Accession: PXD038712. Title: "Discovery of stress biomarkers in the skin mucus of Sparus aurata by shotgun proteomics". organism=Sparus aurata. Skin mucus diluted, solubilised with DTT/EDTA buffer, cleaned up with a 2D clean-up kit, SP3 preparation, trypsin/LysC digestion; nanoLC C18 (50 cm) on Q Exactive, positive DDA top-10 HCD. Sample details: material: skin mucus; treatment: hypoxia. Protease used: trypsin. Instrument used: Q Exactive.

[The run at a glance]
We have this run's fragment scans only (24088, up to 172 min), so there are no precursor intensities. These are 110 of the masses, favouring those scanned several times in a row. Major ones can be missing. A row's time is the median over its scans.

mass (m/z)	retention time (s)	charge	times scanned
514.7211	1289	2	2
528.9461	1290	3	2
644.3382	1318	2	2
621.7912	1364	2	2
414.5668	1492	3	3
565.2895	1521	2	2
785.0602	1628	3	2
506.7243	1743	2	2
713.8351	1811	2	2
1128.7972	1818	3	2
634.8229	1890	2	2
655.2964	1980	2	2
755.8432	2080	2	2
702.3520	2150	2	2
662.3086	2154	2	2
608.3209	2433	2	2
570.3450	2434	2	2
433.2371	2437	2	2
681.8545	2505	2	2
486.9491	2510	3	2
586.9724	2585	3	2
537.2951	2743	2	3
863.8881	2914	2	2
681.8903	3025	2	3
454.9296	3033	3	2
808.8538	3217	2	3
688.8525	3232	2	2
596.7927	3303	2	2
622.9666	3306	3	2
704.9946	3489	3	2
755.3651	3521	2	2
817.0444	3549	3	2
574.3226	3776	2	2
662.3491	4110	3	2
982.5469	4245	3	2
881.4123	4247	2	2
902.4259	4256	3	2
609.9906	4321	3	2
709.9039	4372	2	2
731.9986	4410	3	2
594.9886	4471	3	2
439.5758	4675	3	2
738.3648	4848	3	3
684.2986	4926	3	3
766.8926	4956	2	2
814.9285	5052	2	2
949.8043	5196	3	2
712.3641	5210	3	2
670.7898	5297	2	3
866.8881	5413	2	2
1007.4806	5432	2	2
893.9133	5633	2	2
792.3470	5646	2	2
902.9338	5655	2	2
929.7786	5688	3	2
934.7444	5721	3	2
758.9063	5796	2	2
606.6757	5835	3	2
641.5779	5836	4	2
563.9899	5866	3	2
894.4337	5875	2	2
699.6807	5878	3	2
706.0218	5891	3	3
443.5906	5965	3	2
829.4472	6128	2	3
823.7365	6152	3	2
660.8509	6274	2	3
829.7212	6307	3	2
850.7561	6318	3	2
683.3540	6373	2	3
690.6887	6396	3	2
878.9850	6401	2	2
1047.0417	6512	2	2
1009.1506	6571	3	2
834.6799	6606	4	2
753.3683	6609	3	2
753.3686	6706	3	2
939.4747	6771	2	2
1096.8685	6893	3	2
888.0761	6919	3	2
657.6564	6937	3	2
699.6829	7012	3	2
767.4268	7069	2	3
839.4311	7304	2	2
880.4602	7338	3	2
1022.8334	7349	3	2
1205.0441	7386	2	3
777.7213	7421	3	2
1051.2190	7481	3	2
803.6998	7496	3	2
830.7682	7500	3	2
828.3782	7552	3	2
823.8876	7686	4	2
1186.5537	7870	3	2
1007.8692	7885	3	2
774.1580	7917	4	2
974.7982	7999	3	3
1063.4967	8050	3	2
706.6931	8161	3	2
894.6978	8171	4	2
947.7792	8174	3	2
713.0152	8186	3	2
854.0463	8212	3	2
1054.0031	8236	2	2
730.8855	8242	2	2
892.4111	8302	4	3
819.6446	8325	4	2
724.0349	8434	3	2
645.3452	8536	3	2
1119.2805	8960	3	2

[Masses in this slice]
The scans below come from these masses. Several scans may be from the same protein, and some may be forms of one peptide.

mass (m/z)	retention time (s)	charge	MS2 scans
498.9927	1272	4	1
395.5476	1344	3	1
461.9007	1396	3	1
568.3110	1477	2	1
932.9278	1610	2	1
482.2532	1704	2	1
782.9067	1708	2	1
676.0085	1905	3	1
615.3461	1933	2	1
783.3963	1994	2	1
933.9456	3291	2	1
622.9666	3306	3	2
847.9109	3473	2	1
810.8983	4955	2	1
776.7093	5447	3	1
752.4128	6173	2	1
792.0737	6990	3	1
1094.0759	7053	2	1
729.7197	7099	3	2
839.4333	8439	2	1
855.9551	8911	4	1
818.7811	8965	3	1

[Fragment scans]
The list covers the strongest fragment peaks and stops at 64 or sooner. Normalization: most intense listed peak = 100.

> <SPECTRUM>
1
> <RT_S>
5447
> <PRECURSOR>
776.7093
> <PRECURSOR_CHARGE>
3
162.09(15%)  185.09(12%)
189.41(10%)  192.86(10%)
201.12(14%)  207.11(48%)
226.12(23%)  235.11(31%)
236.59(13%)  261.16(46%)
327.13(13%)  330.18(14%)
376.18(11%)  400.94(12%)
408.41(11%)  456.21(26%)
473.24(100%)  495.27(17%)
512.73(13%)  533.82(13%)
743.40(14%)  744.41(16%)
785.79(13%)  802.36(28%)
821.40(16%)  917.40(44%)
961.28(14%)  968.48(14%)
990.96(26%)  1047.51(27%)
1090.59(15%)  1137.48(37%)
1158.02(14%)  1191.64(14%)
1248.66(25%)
Candidate sequences:
1. FSISAVRDLTTGYDSNQPDNK | 99%
From: Phosphoglucomutase 2 (PGM2, A0A671TY70)
Marked peaks: 473.24 y4, 207.11 a2, 261.16 y2, 917.40 y8, 1137.48 y10, 235.11 b2, 802.36 y7, 1047.51 y19²⁺, 456.21 y4-NH3, 990.96 y18²⁺, 1248.66 b12, 226.12 internal QP, 495.27 b9²⁺, 744.41 b7-NH3, 1090.59 b10, 201.12 internal SI, 330.18 b3-H2O, 1191.64 b11, 327.13 internal PDN, 376.18 y3

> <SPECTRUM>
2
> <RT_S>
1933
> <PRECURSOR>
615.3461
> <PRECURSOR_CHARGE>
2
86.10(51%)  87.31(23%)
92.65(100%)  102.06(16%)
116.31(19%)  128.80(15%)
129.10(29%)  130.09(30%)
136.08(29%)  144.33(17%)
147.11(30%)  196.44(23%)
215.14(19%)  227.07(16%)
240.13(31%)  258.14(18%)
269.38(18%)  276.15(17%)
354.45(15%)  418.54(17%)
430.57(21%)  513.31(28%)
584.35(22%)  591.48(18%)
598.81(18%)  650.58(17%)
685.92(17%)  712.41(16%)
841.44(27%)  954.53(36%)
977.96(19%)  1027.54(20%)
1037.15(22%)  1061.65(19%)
Candidate sequences:
1. RAATLAQELEK | 99%
From: Structural maintenance of chromosomes protein (SMC1A, A0A671XB76)
Marked peaks: 86.10 Imm-L/I, 954.53 b9, 130.09 y1-NH3, 147.11 y1, 129.10 y1-H2O, 513.31 b5, 841.44 b8, 584.35 b6, 258.14 y2-H2O, 276.15 y2, 712.41 b7, 102.06 Imm-E

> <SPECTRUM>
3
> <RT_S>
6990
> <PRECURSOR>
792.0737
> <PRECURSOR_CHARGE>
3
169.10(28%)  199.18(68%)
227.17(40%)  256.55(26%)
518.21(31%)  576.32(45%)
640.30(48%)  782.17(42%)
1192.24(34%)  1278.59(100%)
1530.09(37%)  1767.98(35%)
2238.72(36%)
Candidate sequences:
1. ILEQIDALSLPDNFNDC[Carbamidomethyl]RIK | 60%
2. something else | 40%
From: BAG family molecular chaperone regulator 1 (BAG1, A0A671V950), if the peptide is right
Marked peaks: 1278.59 y10, 199.18 a2, 576.32 y4, 227.17 b2

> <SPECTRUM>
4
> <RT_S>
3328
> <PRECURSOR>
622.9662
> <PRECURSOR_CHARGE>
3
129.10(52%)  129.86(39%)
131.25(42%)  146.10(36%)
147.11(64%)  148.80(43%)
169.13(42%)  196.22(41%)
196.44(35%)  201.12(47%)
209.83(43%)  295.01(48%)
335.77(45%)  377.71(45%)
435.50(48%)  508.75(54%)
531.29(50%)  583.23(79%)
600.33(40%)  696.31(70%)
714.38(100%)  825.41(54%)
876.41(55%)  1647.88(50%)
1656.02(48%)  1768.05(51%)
Candidate sequences:
1. GEMHQIPTMQNGPDLAK | 90%
From: Branched-chain-amino-acid aminotransferase (BCAT2, A0A671XCP9)
Marked peaks: 714.38 y7, 583.23 b5, 696.31 b6, 147.11 y1, 876.41 b8-H2O, 825.41 y8-NH3, 129.10 y1-H2O, 201.12 y2-NH3

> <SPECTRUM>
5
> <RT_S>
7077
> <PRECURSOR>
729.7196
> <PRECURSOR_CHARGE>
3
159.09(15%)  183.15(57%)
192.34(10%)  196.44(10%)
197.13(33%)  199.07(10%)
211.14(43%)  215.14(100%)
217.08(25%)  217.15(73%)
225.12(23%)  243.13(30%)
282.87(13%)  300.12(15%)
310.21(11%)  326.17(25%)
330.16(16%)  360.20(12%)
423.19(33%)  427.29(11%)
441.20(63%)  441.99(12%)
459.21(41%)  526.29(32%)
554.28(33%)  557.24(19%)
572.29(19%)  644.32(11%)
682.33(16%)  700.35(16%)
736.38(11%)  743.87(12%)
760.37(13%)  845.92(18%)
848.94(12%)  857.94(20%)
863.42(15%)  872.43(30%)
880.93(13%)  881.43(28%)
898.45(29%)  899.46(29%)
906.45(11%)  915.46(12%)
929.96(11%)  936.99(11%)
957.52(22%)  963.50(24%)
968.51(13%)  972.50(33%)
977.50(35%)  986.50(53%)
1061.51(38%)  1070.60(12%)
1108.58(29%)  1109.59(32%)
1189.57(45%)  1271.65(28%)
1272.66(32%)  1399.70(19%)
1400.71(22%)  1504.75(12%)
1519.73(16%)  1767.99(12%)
Candidate sequences:
1. ELTDIQYGRKPSDWAPLVV | 90%
From: Branched-chain-amino-acid aminotransferase (BCAT2, A0A671XCP9)
Marked peaks: 215.14 a2, 217.15 y2, 441.20 b4-H2O, 459.21 b4, 977.50 b17-NH3²⁺, 554.28 b5-H2O, 243.13 b2, 326.17 b3-H2O, 225.12 b2-H2O, 572.29 b5, 557.24 internal PSDWA, 682.33 b6-H2O, 700.35 b6, 330.16 internal LTD, 300.12 internal PSD, 159.09 Imm-W, 863.42 b7, 880.93 b15²⁺, 310.21 internal PLV, 427.29 y4

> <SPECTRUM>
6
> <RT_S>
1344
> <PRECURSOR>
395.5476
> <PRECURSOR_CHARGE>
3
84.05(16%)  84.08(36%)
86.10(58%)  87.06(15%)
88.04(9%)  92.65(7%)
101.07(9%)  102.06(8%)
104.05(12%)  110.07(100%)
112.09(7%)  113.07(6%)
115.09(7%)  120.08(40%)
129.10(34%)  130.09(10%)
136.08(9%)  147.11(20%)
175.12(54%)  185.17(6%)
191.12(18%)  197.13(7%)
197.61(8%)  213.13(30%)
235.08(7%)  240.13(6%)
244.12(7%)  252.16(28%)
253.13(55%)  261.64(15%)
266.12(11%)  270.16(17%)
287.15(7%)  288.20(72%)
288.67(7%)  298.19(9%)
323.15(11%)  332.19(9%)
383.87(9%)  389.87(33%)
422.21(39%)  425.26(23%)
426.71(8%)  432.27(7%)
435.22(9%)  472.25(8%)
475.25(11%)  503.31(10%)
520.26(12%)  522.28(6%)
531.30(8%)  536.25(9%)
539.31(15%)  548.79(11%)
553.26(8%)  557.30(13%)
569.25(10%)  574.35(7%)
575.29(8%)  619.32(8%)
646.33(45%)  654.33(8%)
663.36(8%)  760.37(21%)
Candidate sequences:
1. AFRGVDNHIR | 99%
From: Branched-chain-amino-acid aminotransferase (BCAT2, A0A671XCP9)
Marked peaks: 110.07 Imm-H, 288.20 y2, 86.10 Imm-L/I, 175.12 y1, 646.33 b6, 120.08 Imm-F, 389.87 parent-NH3³⁺, 213.13 y3²⁺, 425.26 y3, 760.37 b7, 191.12 a2, 270.16 y4²⁺, 261.64 y4-NH3²⁺, 87.06 Imm-N, 539.31 y4, 557.30 y9²⁺, 475.25 y8-NH3²⁺, 548.79 y9-NH3²⁺, 503.31 a5, 88.04 Imm-D, 531.30 b5, 654.33 y5, 112.09 Imm-R-NH3, 522.28 y4-NH3

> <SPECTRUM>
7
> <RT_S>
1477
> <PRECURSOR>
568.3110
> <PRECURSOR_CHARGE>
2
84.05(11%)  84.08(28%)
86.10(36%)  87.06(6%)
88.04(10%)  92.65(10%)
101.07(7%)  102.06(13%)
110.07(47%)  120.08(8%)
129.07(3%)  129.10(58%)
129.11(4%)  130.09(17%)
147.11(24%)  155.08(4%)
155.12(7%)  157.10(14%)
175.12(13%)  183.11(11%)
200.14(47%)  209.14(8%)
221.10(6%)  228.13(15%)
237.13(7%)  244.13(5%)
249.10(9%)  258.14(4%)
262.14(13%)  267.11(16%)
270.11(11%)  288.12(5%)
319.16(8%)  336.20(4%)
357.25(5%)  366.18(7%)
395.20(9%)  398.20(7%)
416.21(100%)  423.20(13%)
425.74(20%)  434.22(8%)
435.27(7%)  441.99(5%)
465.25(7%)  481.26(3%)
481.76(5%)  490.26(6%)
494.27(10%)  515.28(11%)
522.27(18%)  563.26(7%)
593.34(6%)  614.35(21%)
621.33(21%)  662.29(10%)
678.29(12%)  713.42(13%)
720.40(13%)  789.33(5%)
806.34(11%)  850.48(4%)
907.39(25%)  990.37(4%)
Candidate sequences:
1. GVEHVVVPGDK | 99%
From: proteasome endopeptidase complex (psmb12, A0A671XGN4)
Marked peaks: 416.21 y4, 129.10 a2, 110.07 Imm-H, 84.08 Imm-K-NH3, 147.11 y1, 621.33 b6, 614.35 y6, 425.74 y8²⁺, 522.27 b5, 130.09 y1-NH3, 267.11 internal EH, 157.10 b2, 423.20 b4, 720.40 b7, 102.06 Imm-E, 262.14 y2, 713.42 y7, 515.28 y5, 270.11 internal PGD, 84.05 Imm-E-H2O, 494.27 a5, 88.04 Imm-D, 249.10 internal EH-H2O, 395.20 a4, 209.14 internal HV-CO, 319.16 y3, 398.20 y4-H2O, 435.27 internal HVVV, 237.13 internal HV, 465.25 internal VEHV, 366.18 internal VEH, 593.34 a6, 490.26 y9²⁺, 244.13 y2-H2O, 336.20 internal HVV, 155.08 internal PG, 258.14 y5²⁺, 850.48 y8, 481.26 y9-H2O²⁺

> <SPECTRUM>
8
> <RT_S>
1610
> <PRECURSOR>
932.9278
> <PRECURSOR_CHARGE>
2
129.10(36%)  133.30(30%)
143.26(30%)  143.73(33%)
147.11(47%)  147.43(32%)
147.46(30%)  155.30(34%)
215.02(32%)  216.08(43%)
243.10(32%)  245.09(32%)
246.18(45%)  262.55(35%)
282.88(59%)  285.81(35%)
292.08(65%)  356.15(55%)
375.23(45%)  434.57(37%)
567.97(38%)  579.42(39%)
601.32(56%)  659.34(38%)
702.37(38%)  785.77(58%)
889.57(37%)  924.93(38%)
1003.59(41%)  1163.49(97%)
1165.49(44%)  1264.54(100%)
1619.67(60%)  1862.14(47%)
Candidate sequences:
1. C[Carbamidomethyl]MVSQATRNDTPEEVK | 90%
From: Stress-induced-phosphoprotein 1 (STIP1, A0A671U2K8)
Marked peaks: 1264.54 b11, 1163.49 b10, 292.08 b2, 1619.67 b14, 601.32 y5, 356.15 internal PEE, 147.11 y1, 375.23 y3, 246.18 y2, 702.37 y6, 129.10 y1-H2O

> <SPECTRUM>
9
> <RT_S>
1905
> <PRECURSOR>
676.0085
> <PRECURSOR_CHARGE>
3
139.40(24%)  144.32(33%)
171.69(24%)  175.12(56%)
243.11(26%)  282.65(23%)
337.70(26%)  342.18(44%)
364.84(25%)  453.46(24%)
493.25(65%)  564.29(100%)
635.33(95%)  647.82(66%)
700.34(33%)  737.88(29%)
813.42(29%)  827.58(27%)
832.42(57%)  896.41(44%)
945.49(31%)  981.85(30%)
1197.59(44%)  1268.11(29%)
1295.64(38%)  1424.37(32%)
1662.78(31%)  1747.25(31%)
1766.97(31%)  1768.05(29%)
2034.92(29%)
Candidate sequences:
1. HAAAAAAAPPPGTELANNPER | 90%
From: PRKC, apoptosis, WT1, regulator (PAWR, A0A671XCL4)
Marked peaks: 564.29 b7, 635.33 b8, 647.82 y12²⁺, 493.25 b6, 175.12 y1, 1197.59 y11, 700.34 y6, 813.42 y7, 282.65 b7²⁺

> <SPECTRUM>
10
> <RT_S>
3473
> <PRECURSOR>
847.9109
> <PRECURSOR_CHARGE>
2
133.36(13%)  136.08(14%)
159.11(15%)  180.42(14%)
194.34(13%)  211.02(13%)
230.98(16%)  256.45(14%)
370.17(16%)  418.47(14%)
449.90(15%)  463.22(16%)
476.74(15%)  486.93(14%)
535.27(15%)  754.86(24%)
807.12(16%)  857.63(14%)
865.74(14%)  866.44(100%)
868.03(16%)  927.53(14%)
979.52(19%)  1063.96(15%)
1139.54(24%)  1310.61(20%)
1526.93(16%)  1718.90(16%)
Candidate sequences:
1. SVPTGNC[Carbamidomethyl]LPSSYSVAR | 90%
From: PRKC, apoptosis, WT1, regulator (PAWR, A0A671XCL4)
Marked peaks: 866.44 y8, 1139.54 y10, 754.86 y14²⁺, 1310.61 y12, 979.52 y9, 370.17 internal PTGN, 159.11 a2

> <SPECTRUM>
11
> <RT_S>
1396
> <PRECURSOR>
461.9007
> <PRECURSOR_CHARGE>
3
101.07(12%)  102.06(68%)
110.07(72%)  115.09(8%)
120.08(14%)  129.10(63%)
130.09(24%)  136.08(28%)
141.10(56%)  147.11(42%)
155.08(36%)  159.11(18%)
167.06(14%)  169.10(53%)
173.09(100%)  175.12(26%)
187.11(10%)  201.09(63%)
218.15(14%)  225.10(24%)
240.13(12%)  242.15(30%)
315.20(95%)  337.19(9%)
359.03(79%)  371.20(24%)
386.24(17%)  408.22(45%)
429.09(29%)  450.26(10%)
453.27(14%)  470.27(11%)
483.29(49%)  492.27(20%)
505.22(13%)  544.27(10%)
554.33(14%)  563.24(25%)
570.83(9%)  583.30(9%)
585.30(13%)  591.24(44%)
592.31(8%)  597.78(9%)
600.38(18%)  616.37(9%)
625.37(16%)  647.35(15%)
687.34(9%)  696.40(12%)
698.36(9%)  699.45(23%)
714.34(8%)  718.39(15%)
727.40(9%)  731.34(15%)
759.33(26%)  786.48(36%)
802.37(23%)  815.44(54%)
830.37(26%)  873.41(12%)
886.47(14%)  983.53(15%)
Candidate sequences:
1. AGEGEFLFTGTVR | 60%
2. something else | 40%
From: Meteorin-like protein (METRNL, A0A671Z038), if the peptide is right
Marked peaks: 102.06 Imm-E, 591.24 b6, 175.12 y1, 563.24 a6, 120.08 Imm-F, 101.07 a2

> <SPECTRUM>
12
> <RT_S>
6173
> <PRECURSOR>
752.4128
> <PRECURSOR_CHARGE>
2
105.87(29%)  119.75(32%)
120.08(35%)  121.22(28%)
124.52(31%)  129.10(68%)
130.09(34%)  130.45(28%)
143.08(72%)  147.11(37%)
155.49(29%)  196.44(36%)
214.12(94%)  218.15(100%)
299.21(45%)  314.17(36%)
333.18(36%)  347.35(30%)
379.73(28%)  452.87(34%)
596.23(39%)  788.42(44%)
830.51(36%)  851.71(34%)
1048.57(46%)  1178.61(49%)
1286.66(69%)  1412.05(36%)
Candidate sequences:
1. AAALEFLGRLEDAK | 99%
From: Stress-induced-phosphoprotein 1 (STIP1, A0A671U2K8)
Marked peaks: 218.15 y2, 214.12 b3, 143.08 b2, 1286.66 b12, 129.10 y1-H2O, 1048.57 y9, 788.42 y7, 147.11 y1, 314.17 internal ALE, 333.18 y3, 120.08 Imm-F, 130.09 y1-NH3

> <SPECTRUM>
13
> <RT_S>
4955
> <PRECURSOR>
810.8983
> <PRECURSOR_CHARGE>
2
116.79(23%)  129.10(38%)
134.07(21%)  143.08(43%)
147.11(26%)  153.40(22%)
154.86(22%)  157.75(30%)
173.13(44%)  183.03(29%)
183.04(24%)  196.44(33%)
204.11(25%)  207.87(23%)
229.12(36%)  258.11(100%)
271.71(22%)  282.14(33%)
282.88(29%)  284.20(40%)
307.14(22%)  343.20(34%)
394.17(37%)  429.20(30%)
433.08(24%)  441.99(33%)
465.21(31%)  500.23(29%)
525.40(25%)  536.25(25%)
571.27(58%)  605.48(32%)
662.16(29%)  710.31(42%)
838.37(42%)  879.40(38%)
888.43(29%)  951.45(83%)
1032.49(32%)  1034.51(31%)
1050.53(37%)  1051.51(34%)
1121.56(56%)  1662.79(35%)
Candidate sequences:
1. AADLEAVIQSSAASC[Carbamidomethyl]K | 99%
From: E3 ubiquitin-protein ligase RNF114 (RNF114, A0A671WF75)
Marked peaks: 258.11 b3, 951.45 y9, 571.27 b6, 1121.56 y11, 143.08 b2, 710.31 y7, 838.37 y8, 284.20 internal AVI, 129.10 y1-H2O, 1050.53 y10, 394.17 y3, 229.12 internal DL, 465.21 y4, 429.20 internal ADLE, 500.23 b5, 147.11 y1, 536.25 y5, 307.14 y2

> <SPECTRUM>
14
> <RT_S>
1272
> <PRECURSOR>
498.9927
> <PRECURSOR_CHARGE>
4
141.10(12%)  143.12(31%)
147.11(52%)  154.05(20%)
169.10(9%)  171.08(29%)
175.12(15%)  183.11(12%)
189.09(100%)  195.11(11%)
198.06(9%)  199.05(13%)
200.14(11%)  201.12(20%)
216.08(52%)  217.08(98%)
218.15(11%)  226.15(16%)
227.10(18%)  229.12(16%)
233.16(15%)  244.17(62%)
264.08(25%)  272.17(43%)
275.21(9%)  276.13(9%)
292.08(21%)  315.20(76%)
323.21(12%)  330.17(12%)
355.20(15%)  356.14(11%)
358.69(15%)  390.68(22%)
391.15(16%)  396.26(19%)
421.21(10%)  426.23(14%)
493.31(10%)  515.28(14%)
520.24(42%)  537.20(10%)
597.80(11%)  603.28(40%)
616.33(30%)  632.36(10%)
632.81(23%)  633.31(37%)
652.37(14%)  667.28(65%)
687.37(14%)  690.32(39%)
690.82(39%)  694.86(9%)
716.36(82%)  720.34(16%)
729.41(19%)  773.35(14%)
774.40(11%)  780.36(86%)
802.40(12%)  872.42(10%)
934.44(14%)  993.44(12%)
Against scan 8, this peptide measures about 128.10 Da heavier. Recurring here: that scan's b2 and y1. Moved by the same mass: that scan's y5 to 729.41 (y6 here).
Candidate sequences:
1. C[Carbamidomethyl]MVSQATRNDTPEEVKK | 90%
From: Stress-induced-phosphoprotein 1 (STIP1, A0A671U2K8)
Marked peaks: 147.11 y1, 264.08 a2, 292.08 b2, 729.41 y6, 391.15 b3, 632.36 y5, 275.21 y2

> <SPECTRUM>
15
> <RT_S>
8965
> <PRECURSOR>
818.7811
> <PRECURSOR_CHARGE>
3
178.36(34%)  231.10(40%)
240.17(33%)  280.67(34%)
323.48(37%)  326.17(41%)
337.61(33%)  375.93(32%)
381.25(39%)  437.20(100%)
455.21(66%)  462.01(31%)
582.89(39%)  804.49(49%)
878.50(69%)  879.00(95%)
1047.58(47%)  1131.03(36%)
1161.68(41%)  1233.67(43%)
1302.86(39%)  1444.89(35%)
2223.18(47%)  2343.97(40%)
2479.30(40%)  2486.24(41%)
Candidate sequences:
1. [Gln->pyro-Glu]-QLTEMLPGILSQLGADSLTSLRK | 60%
2. something else | 40%
From: Transcription factor BTF3 (LOC115571890, A0A671VFF9), if the peptide is right
Marked peaks: 437.20 b4-H2O, 879.00 y17²⁺ M+1, 878.50 y17²⁺, 455.21 b4, 804.49 y7, 1047.58 y10, 326.17 b3, 381.25 internal LPGI

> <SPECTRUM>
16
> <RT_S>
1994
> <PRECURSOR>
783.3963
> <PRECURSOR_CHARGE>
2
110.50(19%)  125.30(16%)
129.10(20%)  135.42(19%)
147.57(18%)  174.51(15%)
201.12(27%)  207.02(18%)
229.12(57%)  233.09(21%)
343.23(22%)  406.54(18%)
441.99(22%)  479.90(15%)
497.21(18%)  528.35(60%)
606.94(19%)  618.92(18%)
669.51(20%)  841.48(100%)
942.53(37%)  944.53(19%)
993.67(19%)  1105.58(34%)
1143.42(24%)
Candidate sequences:
1. VEMTYTPTN[Deamidated]GKPVK | 90%
From: Isocitrate dehydrogenase [NADP] (IDH1, A0A671YFF8)
Marked peaks: 841.48 y8, 528.35 y5, 229.12 b2, 942.53 y9, 1105.58 y10, 201.12 a2, 343.23 y3, 233.09 internal MT, 129.10 y1-H2O, 497.21 internal MTYT

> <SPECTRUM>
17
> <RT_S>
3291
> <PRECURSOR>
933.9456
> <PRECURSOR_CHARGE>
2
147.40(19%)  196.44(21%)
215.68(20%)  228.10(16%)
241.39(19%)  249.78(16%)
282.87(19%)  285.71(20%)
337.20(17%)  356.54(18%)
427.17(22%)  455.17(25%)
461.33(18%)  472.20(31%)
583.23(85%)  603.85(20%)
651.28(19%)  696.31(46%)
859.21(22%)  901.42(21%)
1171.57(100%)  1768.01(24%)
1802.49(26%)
Candidate sequences:
1. GEMHQIPTMQNGPDLAK | 60%
2. something else | 40%
From: Branched-chain-amino-acid aminotransferase (BCAT2, A0A671XCP9), if the peptide is right
Marked peaks: 1171.57 y11, 583.23 b5, 696.31 b6, 455.17 b4, 427.17 a4

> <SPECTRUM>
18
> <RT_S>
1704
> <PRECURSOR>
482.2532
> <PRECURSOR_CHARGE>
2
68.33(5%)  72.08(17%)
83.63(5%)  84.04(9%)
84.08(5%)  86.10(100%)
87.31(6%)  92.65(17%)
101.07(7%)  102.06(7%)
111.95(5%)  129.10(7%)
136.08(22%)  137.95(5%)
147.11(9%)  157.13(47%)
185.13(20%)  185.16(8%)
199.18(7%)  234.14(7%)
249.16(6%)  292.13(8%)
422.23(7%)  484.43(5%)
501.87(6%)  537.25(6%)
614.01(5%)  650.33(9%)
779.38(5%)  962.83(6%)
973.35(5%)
Candidate sequences:
1. ALELDSTSK | 99%
From: Stress-induced-phosphoprotein 1 (STIP1, A0A671U2K8)
Marked peaks: 86.10 Imm-L/I, 157.13 a2, 185.13 b2, 147.11 y1, 84.04 Imm-E-H2O, 650.33 y6, 129.10 y1-H2O, 234.14 y2, 102.06 Imm-E, 422.23 y4, 537.25 y5, 779.38 y7, 84.08 Imm-K-NH3

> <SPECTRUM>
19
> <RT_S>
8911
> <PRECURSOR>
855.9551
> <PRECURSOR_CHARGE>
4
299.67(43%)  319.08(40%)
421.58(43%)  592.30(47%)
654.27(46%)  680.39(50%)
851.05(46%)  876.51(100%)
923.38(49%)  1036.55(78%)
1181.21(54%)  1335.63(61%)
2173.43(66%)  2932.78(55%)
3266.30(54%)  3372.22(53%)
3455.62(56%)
Candidate sequences:
1. ELLEALDAGRILEVFGAGTAC[Carbamidomethyl]VVC[Carbamidomethyl]PVGSLLYK | 60%
2. something else | 40%
From: Branched-chain-amino-acid aminotransferase (BCAT2, A0A671XCP9), if the peptide is right
Marked peaks: 876.51 y8, 1036.55 y9, 680.39 y6

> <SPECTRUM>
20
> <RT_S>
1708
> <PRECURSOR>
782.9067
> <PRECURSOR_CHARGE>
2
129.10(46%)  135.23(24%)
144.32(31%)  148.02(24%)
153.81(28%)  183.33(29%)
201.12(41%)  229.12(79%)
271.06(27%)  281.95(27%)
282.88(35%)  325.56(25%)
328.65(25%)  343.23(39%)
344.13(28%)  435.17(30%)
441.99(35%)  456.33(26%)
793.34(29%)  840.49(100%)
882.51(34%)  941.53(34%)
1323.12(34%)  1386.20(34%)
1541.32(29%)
Relative to scan 16, the neutral mass is about 0.98 Da lighter. Recurring here: scan 16's b2 and y3. Moved by the same mass: scan 16's y8 to 840.49, y9 to 941.53.
Candidate sequences:
1. VEMTYTPTNGKPVK | 90%
From: Isocitrate dehydrogenase [NADP] (IDH1, A0A671YFF8)
Marked peaks: 840.49 y8, 229.12 b2, 129.10 y1-H2O, 201.12 a2, 343.23 y3, 941.53 y9

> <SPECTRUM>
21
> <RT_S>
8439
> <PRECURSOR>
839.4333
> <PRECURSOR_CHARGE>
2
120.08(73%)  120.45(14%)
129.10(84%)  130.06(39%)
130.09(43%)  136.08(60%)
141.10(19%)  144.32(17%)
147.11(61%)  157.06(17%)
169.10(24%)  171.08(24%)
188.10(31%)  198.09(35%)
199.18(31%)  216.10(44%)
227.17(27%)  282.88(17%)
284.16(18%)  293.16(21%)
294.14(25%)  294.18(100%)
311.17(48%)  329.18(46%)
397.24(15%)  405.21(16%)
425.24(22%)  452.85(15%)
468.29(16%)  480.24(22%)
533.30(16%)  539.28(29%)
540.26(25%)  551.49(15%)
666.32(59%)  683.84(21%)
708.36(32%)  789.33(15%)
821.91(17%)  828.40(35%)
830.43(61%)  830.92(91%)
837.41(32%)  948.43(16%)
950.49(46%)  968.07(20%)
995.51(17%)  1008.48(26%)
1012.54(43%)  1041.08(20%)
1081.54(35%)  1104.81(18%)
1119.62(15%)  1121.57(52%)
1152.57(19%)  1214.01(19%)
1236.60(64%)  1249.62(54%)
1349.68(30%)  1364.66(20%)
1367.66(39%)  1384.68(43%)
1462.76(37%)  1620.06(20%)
Candidate sequences:
1. QSLLDLARDWGEFK | 99%
From: Branched-chain-amino-acid aminotransferase (BCAT2, A0A671XCP9)
Marked peaks: 294.18 y2, 830.92 parent-NH3²⁺, 129.10 y1-H2O, 120.08 Imm-F, 1236.60 y10, 147.11 y1, 830.43 parent-H2O²⁺, 666.32 y5, 1121.57 y9, 311.17 b3-H2O, 329.18 b3, 216.10 b2, 1012.54 b9, 1384.68 b12, 130.09 y1-NH3, 1367.66 b12-NH3, 1462.76 y12, 198.09 b2-H2O, 199.18 internal LL-CO, 188.10 a2, 1349.68 y11, 539.28 b5-H2O, 227.17 internal LL, 1008.48 y8, 540.26 b5-NH3, 480.24 y4, 425.24 b4-NH3, 683.84 b12-H2O²⁺, 995.51 b9-NH3, 405.21 y3-H2O

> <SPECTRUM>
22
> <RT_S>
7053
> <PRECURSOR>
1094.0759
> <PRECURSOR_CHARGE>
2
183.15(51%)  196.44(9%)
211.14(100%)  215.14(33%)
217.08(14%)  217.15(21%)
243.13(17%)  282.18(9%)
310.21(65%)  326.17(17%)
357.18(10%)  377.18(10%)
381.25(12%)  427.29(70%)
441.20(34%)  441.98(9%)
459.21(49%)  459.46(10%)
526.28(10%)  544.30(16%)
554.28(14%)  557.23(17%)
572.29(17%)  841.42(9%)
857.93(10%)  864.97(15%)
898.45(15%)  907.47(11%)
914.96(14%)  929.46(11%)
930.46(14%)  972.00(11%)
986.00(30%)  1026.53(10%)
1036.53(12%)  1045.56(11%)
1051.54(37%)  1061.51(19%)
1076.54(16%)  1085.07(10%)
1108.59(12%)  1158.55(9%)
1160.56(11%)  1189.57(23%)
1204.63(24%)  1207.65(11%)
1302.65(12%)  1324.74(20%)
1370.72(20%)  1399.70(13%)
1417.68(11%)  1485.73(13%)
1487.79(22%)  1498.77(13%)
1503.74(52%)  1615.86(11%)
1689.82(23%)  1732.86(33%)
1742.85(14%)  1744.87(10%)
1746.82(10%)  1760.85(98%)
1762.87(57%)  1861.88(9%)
The same neutral mass as scan 5, in a different charge state and at about the same time. Recurring here: scan 5's b2, b4, b5, y2 and y4.
Candidate sequences:
1. ELTDIQYGRKPSDWAPLVV | 99%
From: Branched-chain-amino-acid aminotransferase (BCAT2, A0A671XCP9)
Marked peaks: 211.14 internal PL, 1760.85 b15, 427.29 y4, 310.21 internal PLV, 1503.74 b13, 183.15 internal PL-CO, 459.21 b4, 441.20 b4-H2O, 215.14 a2, 1732.86 a15, 986.00 b17²⁺, 1204.63 b10, 1689.82 b14, 1487.79 y13, 217.15 y2, 1370.72 b12-H2O, 1324.74 y12, 326.17 b3-H2O, 572.29 b5, 557.23 internal PSDWA, 243.13 b2, 544.30 a5, 1076.54 b9, 864.97 y15²⁺, 1742.85 b15-H2O, 217.08 internal TD, 554.28 b5-H2O, 1485.73 b13-H2O, 381.25 internal APLV, 1615.86 y14, 929.46 b16²⁺, 1026.53 b18-H2O²⁺, 357.18 internal DIQ, 1085.07 parent-H2O²⁺, 282.18 internal APL

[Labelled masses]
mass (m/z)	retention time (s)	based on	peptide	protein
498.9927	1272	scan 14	C[Carbamidomethyl]MVSQATRNDTPEEVKK	STIP1
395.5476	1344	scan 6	AFRGVDNHIR	BCAT2
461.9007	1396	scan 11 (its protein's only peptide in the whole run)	AGEGEFLFTGTVR (uncertain)	METRNL, if the peptide is right (rests on one peptide)
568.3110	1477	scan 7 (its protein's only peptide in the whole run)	GVEHVVVPGDK	psmb12 (rests on one peptide)
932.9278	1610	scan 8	C[Carbamidomethyl]MVSQATRNDTPEEVK	STIP1
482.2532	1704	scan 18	ALELDSTSK	STIP1
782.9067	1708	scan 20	VEMTYTPTNGKPVK	IDH1
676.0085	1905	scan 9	HAAAAAAAPPPGTELANNPER	PAWR
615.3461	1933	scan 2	RAATLAQELEK	SMC1A
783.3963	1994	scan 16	VEMTYTPTN[Deamidated]GKPVK	IDH1
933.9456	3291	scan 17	GEMHQIPTMQNGPDLAK (uncertain)	BCAT2, if the peptide is right
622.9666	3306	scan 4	GEMHQIPTMQNGPDLAK	BCAT2
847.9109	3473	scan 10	SVPTGNC[Carbamidomethyl]LPSSYSVAR	PAWR
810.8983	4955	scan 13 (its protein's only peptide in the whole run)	AADLEAVIQSSAASC[Carbamidomethyl]K	RNF114 (rests on one peptide)
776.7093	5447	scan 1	FSISAVRDLTTGYDSNQPDNK	PGM2
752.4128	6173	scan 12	AAALEFLGRLEDAK	STIP1
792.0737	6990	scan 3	ILEQIDALSLPDNFNDC[Carbamidomethyl]RIK (uncertain)	BAG1, if the peptide is right
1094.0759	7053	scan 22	ELTDIQYGRKPSDWAPLVV	BCAT2
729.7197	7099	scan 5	ELTDIQYGRKPSDWAPLVV	BCAT2
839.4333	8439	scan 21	QSLLDLARDWGEFK	BCAT2
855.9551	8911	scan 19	ELLEALDAGRILEVFGAGTAC[Carbamidomethyl]VVC[Carbamidomethyl]PVGSLLYK (uncertain)	BCAT2, if the peptide is right
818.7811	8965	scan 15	[Gln->pyro-Glu]-QLTEMLPGILSQLGADSLTSLRK (uncertain)	Transcription factor BTF3 (A0A671VFF9), if the peptide is right

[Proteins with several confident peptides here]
- Scans 4, 5, 6, 21 and 22: 4 peptides of Branched-chain-amino-acid aminotransferase (BCAT2, A0A671XCP9). These scans cover residues 104-113, 296-309, 351-367 and 372-390 of its 390 residues. Scans 17 and 19 may belong here too.
- Scans 8, 12, 14 and 18: 4 peptides of Stress-induced-phosphoprotein 1 (STIP1, A0A671U2K8). These scans cover residues 107-120, 481-489 and 498-514 of its 570 residues.
- Scans 9 and 10: 2 peptides of PRKC, apoptosis, WT1, regulator (PAWR, A0A671XCL4). These scans cover residues 52-88 of its 345 residues.